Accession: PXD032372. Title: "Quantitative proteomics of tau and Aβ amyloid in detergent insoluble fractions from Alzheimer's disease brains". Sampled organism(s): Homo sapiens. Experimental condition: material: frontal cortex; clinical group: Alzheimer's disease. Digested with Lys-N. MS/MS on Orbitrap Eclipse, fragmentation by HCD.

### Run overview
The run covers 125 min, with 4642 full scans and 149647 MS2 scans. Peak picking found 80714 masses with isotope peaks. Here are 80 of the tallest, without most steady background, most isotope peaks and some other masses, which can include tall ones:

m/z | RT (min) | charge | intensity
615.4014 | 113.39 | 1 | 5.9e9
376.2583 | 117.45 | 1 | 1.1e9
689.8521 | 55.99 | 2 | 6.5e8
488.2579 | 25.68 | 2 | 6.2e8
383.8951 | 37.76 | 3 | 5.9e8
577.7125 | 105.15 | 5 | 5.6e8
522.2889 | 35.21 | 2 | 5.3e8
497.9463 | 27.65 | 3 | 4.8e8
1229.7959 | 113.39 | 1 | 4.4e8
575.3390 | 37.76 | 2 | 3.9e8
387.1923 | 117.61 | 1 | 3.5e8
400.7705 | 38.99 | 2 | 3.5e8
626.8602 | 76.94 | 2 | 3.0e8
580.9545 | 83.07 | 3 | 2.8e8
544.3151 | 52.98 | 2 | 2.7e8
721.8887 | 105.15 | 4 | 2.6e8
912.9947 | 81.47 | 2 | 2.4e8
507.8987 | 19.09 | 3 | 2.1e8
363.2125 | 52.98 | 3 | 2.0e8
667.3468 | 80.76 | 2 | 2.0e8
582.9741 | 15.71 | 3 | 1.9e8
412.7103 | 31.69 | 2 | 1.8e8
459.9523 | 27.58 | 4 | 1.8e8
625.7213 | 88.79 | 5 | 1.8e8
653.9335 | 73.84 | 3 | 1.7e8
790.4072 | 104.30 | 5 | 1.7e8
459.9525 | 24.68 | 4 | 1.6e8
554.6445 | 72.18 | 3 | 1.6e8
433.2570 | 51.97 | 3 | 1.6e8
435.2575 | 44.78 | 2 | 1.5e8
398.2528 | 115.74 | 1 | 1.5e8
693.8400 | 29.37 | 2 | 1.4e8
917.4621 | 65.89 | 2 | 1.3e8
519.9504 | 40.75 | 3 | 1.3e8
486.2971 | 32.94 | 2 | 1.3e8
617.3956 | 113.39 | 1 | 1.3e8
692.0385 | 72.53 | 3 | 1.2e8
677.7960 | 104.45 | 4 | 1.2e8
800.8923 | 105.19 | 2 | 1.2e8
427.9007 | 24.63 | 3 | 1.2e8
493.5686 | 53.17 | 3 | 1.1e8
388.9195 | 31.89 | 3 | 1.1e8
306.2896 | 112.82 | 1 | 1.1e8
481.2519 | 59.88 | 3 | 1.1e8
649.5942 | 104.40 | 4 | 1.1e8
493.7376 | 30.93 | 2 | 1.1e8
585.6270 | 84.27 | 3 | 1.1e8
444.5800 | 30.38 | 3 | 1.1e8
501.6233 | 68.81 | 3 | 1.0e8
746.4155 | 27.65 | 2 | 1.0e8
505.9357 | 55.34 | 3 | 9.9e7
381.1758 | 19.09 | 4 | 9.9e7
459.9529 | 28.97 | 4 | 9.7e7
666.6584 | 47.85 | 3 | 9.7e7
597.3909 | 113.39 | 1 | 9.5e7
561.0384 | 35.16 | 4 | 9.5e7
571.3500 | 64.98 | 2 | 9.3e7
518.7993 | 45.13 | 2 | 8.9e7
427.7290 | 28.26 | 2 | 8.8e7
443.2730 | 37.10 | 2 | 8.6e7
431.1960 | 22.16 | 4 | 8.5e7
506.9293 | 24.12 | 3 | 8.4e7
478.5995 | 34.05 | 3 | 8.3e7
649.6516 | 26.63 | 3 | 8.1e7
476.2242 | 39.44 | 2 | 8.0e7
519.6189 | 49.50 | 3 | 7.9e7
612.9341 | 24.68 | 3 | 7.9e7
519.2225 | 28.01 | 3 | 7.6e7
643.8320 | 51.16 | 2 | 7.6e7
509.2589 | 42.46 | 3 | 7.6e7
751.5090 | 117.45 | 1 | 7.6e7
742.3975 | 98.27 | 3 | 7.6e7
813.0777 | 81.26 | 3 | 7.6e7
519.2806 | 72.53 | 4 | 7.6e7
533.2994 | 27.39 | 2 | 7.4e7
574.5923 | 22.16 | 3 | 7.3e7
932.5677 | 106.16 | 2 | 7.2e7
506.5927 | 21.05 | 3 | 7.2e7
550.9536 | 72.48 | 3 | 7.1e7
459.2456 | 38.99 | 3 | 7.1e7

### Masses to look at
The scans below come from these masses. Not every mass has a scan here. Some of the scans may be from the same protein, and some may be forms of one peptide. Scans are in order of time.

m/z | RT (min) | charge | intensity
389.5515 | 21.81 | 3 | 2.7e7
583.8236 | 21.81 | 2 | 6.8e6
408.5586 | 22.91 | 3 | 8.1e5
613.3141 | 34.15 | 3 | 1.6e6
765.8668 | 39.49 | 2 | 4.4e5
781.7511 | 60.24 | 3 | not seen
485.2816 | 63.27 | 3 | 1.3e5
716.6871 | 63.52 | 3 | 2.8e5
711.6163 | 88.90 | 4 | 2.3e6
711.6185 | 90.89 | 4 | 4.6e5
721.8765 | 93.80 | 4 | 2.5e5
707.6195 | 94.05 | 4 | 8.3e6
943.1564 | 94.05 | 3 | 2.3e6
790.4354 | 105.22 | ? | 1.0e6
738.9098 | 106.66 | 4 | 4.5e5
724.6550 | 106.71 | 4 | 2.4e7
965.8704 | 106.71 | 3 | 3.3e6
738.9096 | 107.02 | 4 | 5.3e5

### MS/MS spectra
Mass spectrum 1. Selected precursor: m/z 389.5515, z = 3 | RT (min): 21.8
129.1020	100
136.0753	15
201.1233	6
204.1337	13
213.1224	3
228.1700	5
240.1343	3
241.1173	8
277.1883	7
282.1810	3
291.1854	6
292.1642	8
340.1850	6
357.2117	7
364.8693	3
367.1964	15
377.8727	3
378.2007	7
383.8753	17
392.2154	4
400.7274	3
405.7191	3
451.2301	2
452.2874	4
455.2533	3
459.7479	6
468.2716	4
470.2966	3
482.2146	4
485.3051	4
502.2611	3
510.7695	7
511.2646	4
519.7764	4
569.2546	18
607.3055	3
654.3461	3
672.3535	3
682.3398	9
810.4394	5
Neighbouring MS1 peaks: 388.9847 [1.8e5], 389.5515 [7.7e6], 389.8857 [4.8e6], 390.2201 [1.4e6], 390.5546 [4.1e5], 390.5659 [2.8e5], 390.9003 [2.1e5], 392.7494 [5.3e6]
Top candidate: KEVKLSDYKG, probability 0.99
Source protein: Peroxiredoxin-2 (PRDX2, P32119)
Marked peaks: Imm-Y (136.0753) | LS internal (201.1233) | y2+ (204.1337) | VK internal (228.1700) | b2-H2O+ (240.1343) | b2-NH3+ (241.1173) | b5-NH3++ (291.1854) | YK internal (292.1642) | b3-NH3+ (340.1850) | b3+ (357.2117) | y3+ (367.1964) | prec-NH3+++ (383.8753) | b7-NH3++ (392.2154) | b7++ (400.7274) | y7++ (405.7191) | y8++ (455.2533) | EVKL internal (470.2966) | b4+ (485.3051) | y9-H2O++ (510.7695) | y9-NH3++ (511.2646) | y9++ (519.7764) | y5+ (569.2546) | y6+ (682.3398) | y7+ (810.4394)

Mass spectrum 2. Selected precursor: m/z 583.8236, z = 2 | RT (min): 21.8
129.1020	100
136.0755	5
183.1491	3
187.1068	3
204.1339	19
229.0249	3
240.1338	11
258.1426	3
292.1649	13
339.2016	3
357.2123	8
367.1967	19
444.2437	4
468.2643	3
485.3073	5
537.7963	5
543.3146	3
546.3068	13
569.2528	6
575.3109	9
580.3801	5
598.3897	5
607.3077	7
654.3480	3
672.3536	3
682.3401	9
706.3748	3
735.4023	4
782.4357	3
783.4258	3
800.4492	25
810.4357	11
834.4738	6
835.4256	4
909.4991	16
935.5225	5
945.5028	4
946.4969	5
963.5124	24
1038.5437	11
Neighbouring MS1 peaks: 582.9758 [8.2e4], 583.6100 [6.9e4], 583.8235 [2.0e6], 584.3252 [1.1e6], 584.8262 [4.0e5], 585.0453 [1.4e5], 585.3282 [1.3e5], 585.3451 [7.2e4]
Same neutral mass as scan 1, in a different charge state and at about the same time. The peaks in common include that scan's b3+, b4+, y2+, y3+, y5+, y6+ and y7+.
Top candidate: KEVKLSDYKG, probability 0.99
Source protein: Peroxiredoxin-2 (PRDX2, P32119)
Marked peaks: Imm-Y (136.0755) | y2-NH3+ (187.1068) | y2+ (204.1339) | b2-H2O+ (240.1338) | b2+ (258.1426) | YK internal (292.1649) | b3-H2O+ (339.2016) | b3+ (357.2123) | y3+ (367.1967) | KLSD internal (444.2437) | b4+ (485.3073) | b9-NH3++ (537.7963) | b9++ (546.3068) | y5+ (569.2528) | prec-NH3++ (575.3109) | b5-H2O+ (580.3801) | b5+ (598.3897) | y6+ (682.3401) | b7-H2O+ (782.4357) | b7-NH3+ (783.4258) | b7+ (800.4492) | y7+ (810.4357) | y8+ (909.4991) | a8+ (935.5225) | b8-H2O+ (945.5028) | b8+ (963.5124) | y9+ (1038.5437)

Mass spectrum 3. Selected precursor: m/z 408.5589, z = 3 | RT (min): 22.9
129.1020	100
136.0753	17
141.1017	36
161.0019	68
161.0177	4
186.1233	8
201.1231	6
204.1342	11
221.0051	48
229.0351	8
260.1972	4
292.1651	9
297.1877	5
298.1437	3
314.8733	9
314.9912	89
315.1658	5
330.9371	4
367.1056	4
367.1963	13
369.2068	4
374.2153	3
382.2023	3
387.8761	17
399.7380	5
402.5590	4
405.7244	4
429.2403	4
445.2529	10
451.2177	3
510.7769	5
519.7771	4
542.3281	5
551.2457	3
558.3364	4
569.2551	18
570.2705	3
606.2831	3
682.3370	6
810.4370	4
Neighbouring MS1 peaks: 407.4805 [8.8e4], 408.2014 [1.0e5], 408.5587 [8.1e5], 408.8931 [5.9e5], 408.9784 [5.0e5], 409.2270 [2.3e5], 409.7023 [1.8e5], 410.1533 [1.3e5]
Top candidate: (cam)-KEVKLSDYKG, probability 0.40; alternatively K(cam)EVKLSDYKG, probability 0.25; alternatively KE(cam)VKLSDYKG, probability 0.25
The doubt is over which residue is modified.
Source protein: Peroxiredoxin-2 (PRDX2, P32119)
Marked peaks for the leading candidate: Imm-Y (136.0753) | b1+ (186.1233) | y2+ (204.1342) | b2-NH3+ (298.1437) | b2+ (315.1658) | y3+ (367.1963) | prec-H2O+++ (402.5590) | y7++ (405.7244) | b7++ (429.2403) | b8++ (510.7769) | y9++ (519.7771) | b4+ (542.3281) | y5-H2O+ (551.2457) | y5+ (569.2551) | y6+ (682.3370) | y7+ (810.4370)

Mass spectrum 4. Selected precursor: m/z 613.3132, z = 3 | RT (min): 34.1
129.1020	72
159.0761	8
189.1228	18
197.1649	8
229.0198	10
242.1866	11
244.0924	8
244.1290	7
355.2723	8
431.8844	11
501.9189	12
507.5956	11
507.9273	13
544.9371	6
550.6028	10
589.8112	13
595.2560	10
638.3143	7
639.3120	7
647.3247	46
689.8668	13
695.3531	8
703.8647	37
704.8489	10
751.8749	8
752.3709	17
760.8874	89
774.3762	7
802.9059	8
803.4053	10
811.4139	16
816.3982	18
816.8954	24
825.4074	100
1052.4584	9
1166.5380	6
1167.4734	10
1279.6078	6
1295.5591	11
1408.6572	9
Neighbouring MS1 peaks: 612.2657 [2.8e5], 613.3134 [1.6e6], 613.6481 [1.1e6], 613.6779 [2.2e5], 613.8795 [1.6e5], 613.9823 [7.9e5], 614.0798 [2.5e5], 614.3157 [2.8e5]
Top candidate: KIIKDGEQHEDLNEVA, probability 0.90
Source protein: Apoptosis-inducing factor 1, mitochondrial (AIFM1, O95831)
Marked peaks: y2+ (189.1228) | b2+ (242.1866) | NE internal (244.0924) | KD internal (244.1290) | b3+ (355.2723) | b10++ (589.8112) | b11-H2O++ (638.3143) | b11++ (647.3247) | b12-NH3++ (695.3531) | b12++ (703.8647) | b13-H2O++ (751.8749) | b13-NH3++ (752.3709) | b13++ (760.8874) | b14-H2O++ (816.3982) | b14-NH3++ (816.8954) | b14++ (825.4074)

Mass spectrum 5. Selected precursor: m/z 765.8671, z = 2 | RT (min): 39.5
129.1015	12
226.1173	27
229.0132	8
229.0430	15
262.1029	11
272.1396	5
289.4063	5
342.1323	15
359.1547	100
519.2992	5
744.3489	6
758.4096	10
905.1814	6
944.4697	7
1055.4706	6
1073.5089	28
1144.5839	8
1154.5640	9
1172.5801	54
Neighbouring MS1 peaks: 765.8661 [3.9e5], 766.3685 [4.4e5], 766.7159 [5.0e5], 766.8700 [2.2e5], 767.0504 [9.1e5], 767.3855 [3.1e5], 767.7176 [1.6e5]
Top candidate: KAALSASEGEEVPQD, probability 0.90
Source protein: Apoptosis-inducing factor 1, mitochondrial (AIFM1, O95831)
Marked peaks: PQ internal (226.1173) | y2+ (262.1029) | y3-NH3+ (342.1323) | y3+ (359.1547) | b8+ (758.4096) | b10+ (944.4697) | b11+ (1073.5089) | a12+ (1144.5839) | b12-H2O+ (1154.5640) | b12+ (1172.5801)

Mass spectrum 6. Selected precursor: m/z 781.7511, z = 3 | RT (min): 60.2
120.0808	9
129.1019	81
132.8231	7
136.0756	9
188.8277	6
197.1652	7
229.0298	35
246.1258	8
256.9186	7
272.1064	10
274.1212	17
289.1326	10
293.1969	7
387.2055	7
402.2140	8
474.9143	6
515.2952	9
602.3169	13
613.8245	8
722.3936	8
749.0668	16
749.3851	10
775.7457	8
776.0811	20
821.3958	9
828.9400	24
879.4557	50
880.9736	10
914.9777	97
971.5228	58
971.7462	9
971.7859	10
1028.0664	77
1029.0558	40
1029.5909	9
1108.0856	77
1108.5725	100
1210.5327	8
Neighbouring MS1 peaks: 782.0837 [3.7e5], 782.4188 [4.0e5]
Top candidate: KC(cam)LIATGGTPRSLSAIDRAGAEV, probability 0.90
Source protein: Apoptosis-inducing factor 1, mitochondrial (AIFM1, O95831)
Marked peaks: C(cam)L-CO internal (246.1258) | b2-NH3+ (272.1064) | C(cam)L internal (274.1212) | b2+ (289.1326) | C(cam)LI internal (387.2055) | b3+ (402.2140) | b4+ (515.2952) | y6+ (602.3169) | prec-H2O+++ (775.7457) | prec-NH3+++ (776.0811) | y17++ (828.9400) | y18++ (879.4557) | y19++ (914.9777) | y20++ (971.5228) | y21++ (1028.0664) | y22++ (1108.0856)

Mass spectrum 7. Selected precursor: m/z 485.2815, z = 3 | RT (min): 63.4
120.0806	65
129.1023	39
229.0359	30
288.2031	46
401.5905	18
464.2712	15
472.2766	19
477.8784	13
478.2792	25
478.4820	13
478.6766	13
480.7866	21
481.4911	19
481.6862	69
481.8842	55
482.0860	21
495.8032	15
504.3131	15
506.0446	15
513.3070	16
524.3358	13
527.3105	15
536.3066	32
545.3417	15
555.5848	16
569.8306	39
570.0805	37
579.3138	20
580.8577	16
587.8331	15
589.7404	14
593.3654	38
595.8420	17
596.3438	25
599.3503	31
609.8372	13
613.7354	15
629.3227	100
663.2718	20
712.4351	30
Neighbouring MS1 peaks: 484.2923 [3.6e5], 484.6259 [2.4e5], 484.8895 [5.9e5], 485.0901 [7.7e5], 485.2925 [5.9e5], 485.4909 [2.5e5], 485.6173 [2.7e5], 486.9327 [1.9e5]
Top candidate: KQITQLLPEDLR, probability 0.90
Source protein: 5'-deoxynucleotidase HDDC2 (HDDC2, Q7Z4H3)
Marked peaks: b2-H2O++ (120.0806) | y2+ (288.2031) | b5+ (599.3503) | y5+ (629.3227) | b6+ (712.4351)

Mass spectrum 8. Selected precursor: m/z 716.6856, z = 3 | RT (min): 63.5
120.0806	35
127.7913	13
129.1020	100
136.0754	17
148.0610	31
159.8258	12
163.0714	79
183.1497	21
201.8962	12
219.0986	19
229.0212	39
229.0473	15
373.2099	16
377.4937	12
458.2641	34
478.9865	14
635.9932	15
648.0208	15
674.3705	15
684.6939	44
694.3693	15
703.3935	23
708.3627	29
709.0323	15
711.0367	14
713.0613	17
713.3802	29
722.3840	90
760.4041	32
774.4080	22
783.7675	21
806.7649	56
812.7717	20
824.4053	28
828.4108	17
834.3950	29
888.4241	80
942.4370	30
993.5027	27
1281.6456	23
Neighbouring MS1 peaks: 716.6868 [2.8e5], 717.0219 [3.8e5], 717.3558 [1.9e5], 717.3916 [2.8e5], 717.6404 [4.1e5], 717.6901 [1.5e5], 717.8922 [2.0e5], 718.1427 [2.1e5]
Top candidate: KTLDGPESNPLEVHEEPLSG, probability 0.90
Source protein: Raftlin (RFTN1, Q14699)
Marked peaks: y2+ (163.0714) | y4+ (373.2099) | b4+ (458.2641) | b8+ (828.4108) | b16++ (888.4241) | b9+ (942.4370) | b18++ (993.5027) | b12+ (1281.6456)

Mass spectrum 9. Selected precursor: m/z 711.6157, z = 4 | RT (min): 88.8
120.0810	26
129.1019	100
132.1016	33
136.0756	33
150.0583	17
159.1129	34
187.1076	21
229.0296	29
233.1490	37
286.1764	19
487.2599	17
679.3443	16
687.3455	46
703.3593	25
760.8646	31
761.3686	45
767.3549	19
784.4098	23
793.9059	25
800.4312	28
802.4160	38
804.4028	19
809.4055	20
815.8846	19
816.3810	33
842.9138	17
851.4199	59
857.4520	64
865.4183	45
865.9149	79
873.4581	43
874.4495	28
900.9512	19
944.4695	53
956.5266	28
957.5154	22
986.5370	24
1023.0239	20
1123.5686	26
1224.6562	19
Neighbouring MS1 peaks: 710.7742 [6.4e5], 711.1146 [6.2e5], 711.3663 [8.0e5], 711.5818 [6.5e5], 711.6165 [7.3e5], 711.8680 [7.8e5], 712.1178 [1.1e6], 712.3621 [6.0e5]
Top candidate: KLGC(cam)EVLGVSVDSQFTHLAW(ox)INTPR, probability 0.75
Source protein: Peroxiredoxin-2 (PRDX2, P32119), if the peptide is right
Marked peaks: Imm-F (120.0810) | VS-CO internal (159.1129) | VS internal (187.1076) | VSV internal (286.1764) | y4+ (487.2599) | b6+ (687.3455) | y6-H2O+ (784.4098) | y13++ (793.9059) | b7+ (800.4312) | y6+ (802.4160) | y14-NH3++ (842.9138) | y14++ (851.4199) | b8+ (857.4520) | y7+ (873.4581) | y15++ (900.9512) | y16++ (944.4695) | b9+ (956.5266) | y8+ (986.5370) | y10+ (1224.6562)

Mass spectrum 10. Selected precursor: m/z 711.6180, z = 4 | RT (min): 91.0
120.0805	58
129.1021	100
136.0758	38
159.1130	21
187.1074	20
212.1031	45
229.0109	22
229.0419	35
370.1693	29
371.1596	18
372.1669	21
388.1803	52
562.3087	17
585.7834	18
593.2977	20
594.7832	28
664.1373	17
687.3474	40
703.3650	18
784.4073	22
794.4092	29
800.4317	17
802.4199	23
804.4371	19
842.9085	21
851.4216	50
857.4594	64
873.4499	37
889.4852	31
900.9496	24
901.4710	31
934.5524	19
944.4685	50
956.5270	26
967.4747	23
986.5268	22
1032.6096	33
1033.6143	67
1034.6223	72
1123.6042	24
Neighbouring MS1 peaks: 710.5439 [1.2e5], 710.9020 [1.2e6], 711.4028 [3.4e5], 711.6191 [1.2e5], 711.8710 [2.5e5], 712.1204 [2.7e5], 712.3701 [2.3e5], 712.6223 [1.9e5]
Top candidate: KLGC(cam)EVLGVSVDSQFTHLAW(ox)INTPR, probability 0.35
Source protein: Peroxiredoxin-2 (PRDX2, P32119), if the peptide is right
Marked peaks: Imm-F (120.0805) | y9++ (562.3087) | b6+ (687.3474) | y6-H2O+ (784.4073) | b7+ (800.4317) | y6+ (802.4199) | y14-NH3++ (842.9085) | y14++ (851.4216) | b8+ (857.4594) | y7+ (873.4499) | y15++ (900.9496) | y16++ (944.4685) | b9+ (956.5270) | y8+ (986.5268) | y9+ (1123.6042)

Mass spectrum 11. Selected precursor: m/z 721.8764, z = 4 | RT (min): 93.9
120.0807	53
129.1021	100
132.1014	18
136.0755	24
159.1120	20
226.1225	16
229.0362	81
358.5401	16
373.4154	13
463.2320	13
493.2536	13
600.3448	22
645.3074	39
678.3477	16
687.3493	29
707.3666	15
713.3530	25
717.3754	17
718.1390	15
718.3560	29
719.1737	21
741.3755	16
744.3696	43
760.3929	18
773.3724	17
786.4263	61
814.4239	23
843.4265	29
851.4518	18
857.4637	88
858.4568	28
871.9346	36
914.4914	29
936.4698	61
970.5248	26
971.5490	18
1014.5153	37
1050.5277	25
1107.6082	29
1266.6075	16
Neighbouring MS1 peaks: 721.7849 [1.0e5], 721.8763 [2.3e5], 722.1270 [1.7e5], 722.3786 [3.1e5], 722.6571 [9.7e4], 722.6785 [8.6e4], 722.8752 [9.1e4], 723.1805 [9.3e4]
Top candidate: KLGC(cam)E(cam)VLGVSVDSQFTHLAWINTPR, probability 0.35
Source protein: Peroxiredoxin-2 (PRDX2, P32119), if the peptide is right
Marked peaks: Imm-F (120.0807) | y5+ (600.3448) | b5+ (645.3074) | prec-H2O++++ (717.3754) | b6+ (744.3696) | y6+ (786.4263) | y14++ (843.4265) | b7+ (857.4637) | b8+ (914.4914) | y16++ (936.4698) | b18++ (1014.5153) | y9+ (1107.6082)

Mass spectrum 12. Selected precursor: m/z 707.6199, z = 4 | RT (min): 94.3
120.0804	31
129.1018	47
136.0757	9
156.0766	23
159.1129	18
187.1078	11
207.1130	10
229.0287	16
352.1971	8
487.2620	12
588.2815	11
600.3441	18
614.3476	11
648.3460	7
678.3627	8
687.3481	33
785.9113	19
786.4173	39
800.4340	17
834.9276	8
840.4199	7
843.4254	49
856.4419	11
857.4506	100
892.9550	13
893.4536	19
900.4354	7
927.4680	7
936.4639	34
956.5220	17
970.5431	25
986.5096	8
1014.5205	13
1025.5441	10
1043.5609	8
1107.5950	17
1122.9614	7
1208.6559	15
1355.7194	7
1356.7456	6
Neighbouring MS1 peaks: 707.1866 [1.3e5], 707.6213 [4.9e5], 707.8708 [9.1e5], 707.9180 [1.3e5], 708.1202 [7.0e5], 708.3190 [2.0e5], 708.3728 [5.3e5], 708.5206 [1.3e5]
Top candidate: KLGC(cam)EVLGVSVDSQFTHLAWINTPR, probability 0.99
Source protein: Peroxiredoxin-2 (PRDX2, P32119)
Marked peaks: Imm-F (120.0804) | VS-CO internal (159.1129) | VS internal (187.1078) | THL internal (352.1971) | y4+ (487.2620) | b5+ (588.2815) | y5+ (600.3441) | y11++ (678.3627) | b6+ (687.3481) | y13++ (785.9113) | y6+ (786.4173) | b7+ (800.4340) | b8-NH3+ (840.4199) | y14++ (843.4254) | b8+ (857.4506) | y15++ (892.9550) | y15++ isotope (893.4536) | y16-H2O++ (927.4680) | y16++ (936.4639) | b9+ (956.5220) | y8+ (970.5431) | y18++ (1014.5205) | b10-H2O+ (1025.5441) | b10+ (1043.5609) | y9+ (1107.5950) | y10+ (1208.6559) | y11+ (1355.7194)

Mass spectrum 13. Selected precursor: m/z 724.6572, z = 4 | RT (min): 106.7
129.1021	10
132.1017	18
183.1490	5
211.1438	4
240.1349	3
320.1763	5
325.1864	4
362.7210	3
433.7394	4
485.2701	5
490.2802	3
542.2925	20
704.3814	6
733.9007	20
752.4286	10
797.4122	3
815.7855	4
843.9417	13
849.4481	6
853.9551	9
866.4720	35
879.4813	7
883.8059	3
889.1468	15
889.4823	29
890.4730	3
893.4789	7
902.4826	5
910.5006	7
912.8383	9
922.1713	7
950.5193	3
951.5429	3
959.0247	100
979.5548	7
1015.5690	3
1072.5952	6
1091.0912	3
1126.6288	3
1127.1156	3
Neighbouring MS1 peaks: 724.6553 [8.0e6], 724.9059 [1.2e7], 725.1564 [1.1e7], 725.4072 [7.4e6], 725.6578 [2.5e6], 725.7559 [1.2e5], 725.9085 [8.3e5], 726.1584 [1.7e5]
Top candidate: KEGGLGPLNIPLLADVTRRLSEDYGVL, probability 0.90
Source protein: Peroxiredoxin-2 (PRDX2, P32119)
Marked peaks: y1+ (132.1017) | PL-CO internal (183.1490) | PL internal (211.1438) | b2-H2O+ (240.1349) | b7++ (320.1763) | PLN internal (325.1864) | b9++ (433.7394) | b5+ (485.2701) | b10++ (490.2802) | b6+ (542.2925) | y12++ (704.3814) | b8+ (752.4286) | y14++ (797.4122) | b23+++ (815.7855) | b9-NH3+ (849.4481) | y15++ (853.9551) | b9+ (866.4720) | b25+++ (889.1468) | b25+++ isotope (889.4823) | y16++ (910.5006) | b26+++ (922.1713) | y17-NH3++ (950.5193) | y17++ (959.0247) | b10+ (979.5548) | y18++ (1015.5690) | y19++ (1072.5952)

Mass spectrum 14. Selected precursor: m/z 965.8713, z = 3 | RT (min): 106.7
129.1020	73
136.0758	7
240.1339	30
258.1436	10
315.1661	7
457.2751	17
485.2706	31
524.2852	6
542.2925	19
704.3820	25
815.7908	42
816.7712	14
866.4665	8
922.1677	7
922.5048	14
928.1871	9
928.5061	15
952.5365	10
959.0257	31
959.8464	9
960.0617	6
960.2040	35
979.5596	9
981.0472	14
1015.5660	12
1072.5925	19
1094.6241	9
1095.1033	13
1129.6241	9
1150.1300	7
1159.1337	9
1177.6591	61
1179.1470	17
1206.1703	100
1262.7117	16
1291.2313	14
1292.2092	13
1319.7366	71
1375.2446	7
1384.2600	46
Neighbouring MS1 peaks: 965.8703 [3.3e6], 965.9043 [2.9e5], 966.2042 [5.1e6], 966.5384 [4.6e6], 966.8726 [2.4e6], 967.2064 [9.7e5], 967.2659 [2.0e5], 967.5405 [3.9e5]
The same neutral mass as scan 13, in a different charge state and at about the same time. Shared peaks include scan 13's b5+, b6+, b9+, b10+, y12++, y17++, y18++ and y19++.
Top candidate: KEGGLGPLNIPLLADVTRRLSEDYGVL, probability 0.90
Source protein: Peroxiredoxin-2 (PRDX2, P32119)
Marked peaks: Imm-Y (136.0758) | b2-H2O+ (240.1339) | b2+ (258.1436) | b3+ (315.1661) | a5+ (457.2751) | b5+ (485.2706) | b6-H2O+ (524.2852) | b6+ (542.2925) | y12++ (704.3820) | b9+ (866.4665) | y17++ (959.0257) | prec-NH3+++ (960.2040) | b10+ (979.5596) | y18++ (1015.5660) | y19++ (1072.5925) | y21++ (1177.6591) | y22++ (1206.1703) | y23++ (1262.7117) | y24++ (1291.2313) | y25++ (1319.7366) | y26-H2O++ (1375.2446) | y26++ (1384.2600)

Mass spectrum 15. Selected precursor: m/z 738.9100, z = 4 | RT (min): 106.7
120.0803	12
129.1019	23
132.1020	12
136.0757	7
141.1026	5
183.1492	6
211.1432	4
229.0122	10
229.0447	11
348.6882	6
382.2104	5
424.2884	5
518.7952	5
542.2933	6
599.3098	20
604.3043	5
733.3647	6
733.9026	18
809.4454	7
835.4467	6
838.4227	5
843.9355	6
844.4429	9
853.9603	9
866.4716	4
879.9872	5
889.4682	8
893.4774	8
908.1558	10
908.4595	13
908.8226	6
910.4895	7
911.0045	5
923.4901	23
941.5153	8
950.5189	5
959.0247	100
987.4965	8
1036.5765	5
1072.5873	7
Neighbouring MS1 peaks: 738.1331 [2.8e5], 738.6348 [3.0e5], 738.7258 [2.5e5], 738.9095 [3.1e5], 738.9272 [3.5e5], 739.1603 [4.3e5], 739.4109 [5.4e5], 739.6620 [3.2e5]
Top candidate: KE(cam)GGLGPLNIPLLADVTRRLSEDYGVL, probability 0.30; alternatively (cam)-KEGGLGPLNIPLLADVTRRLSEDYGVL, probability 0.05
The doubt is over which residue is modified.
Source protein: Peroxiredoxin-2 (PRDX2, P32119), if the peptide is right
Marked peaks for the leading candidate: y1+ (132.1020) | Imm-Y (136.0757) | PL-CO internal (183.1492) | PL internal (211.1432) | b7++ (348.6882) | GPLN internal (382.2104) | b10++ (518.7952) | b5+ (542.2933) | b6+ (599.3098) | b8+ (809.4454) | y15++ (853.9603) | b25+++ (908.1558) | y16++ (910.4895) | b9+ (923.4901) | y17-NH3++ (950.5189) | y17++ (959.0247) | b10+ (1036.5765) | y19++ (1072.5873)

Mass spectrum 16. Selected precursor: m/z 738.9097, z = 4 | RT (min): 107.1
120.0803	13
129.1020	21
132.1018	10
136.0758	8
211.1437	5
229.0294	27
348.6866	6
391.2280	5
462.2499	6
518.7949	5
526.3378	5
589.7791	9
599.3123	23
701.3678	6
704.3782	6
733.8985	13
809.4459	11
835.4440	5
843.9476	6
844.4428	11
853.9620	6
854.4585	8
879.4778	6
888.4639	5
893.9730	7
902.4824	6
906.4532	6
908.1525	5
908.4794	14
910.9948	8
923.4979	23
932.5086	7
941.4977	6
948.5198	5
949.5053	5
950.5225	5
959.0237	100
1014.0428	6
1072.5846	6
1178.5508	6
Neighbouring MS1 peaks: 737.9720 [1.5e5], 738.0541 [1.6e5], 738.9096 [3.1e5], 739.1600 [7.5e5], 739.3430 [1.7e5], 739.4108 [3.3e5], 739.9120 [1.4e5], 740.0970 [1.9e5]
Top candidate: KE(cam)GGLGPLNIPLLADVTRRLSEDYGVL, probability 0.25; alternatively (cam)-KEGGLGPLNIPLLADVTRRLSEDYGVL, probability 0.05
The doubt is over which residue is modified.
Source protein: Peroxiredoxin-2 (PRDX2, P32119), if the peptide is right
Marked peaks for the leading candidate: y1+ (132.1018) | Imm-Y (136.0758) | PL internal (211.1437) | b7++ (348.6866) | b9++ (462.2499) | b10++ (518.7949) | b6+ (599.3123) | y12++ (704.3782) | b8+ (809.4459) | y15++ (853.9620) | y15++ isotope (854.4585) | b25+++ (908.1525) | b25+++ isotope (908.4794) | b9+ (923.4979) | y17-NH3++ (950.5225) | y17++ (959.0237) | y19++ (1072.5846)

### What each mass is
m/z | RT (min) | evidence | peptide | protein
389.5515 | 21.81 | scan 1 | KEVKLSDYKG | PRDX2
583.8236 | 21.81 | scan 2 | KEVKLSDYKG | PRDX2
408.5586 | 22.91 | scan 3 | (cam)-KEVKLSDYKG (site uncertain) | PRDX2
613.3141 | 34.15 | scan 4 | KIIKDGEQHEDLNEVA | AIFM1
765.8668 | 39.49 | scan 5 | KAALSASEGEEVPQD | AIFM1
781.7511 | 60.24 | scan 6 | KC(cam)LIATGGTPRSLSAIDRAGAEV | AIFM1
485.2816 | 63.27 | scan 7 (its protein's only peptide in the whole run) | KQITQLLPEDLR | HDDC2 (rests on one peptide)
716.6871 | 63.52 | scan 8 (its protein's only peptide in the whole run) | KTLDGPESNPLEVHEEPLSG | RFTN1 (rests on one peptide)
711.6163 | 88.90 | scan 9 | KLGC(cam)EVLGVSVDSQFTHLAW(ox)INTPR (uncertain) | PRDX2, if the peptide is right
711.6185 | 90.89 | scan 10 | KLGC(cam)EVLGVSVDSQFTHLAW(ox)INTPR (only a guess) | PRDX2, if the peptide is right
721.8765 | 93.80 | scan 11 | KLGC(cam)E(cam)VLGVSVDSQFTHLAWINTPR (only a guess) | PRDX2, if the peptide is right
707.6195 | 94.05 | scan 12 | KLGC(cam)EVLGVSVDSQFTHLAWINTPR | PRDX2
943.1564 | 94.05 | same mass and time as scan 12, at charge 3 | KLGC(cam)EVLGVSVDSQFTHLAWINTPR | PRDX2
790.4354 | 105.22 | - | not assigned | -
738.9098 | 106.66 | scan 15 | KE(cam)GGLGPLNIPLLADVTRRLSEDYGVL (only a guess) | PRDX2, if the peptide is right
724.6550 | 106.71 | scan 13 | KEGGLGPLNIPLLADVTRRLSEDYGVL | PRDX2
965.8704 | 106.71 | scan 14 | KEGGLGPLNIPLLADVTRRLSEDYGVL | PRDX2
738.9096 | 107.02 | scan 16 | KE(cam)GGLGPLNIPLLADVTRRLSEDYGVL (only a guess) | PRDX2, if the peptide is right

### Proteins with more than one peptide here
- Scans 1, 2, 3, 12, 13 and 14: 3 peptides of Peroxiredoxin-2 (PRDX2, P32119). These scans cover residues 26-35 and 67-118 of its 198 residues. Scans 9, 10, 11, 15 and 16 may belong here too.
- Scans 4, 5 and 6: 3 peptides of Apoptosis-inducing factor 1, mitochondrial (AIFM1, O95831). These scans cover residues 112-126, 255-277 and 590-605 of its 613 residues.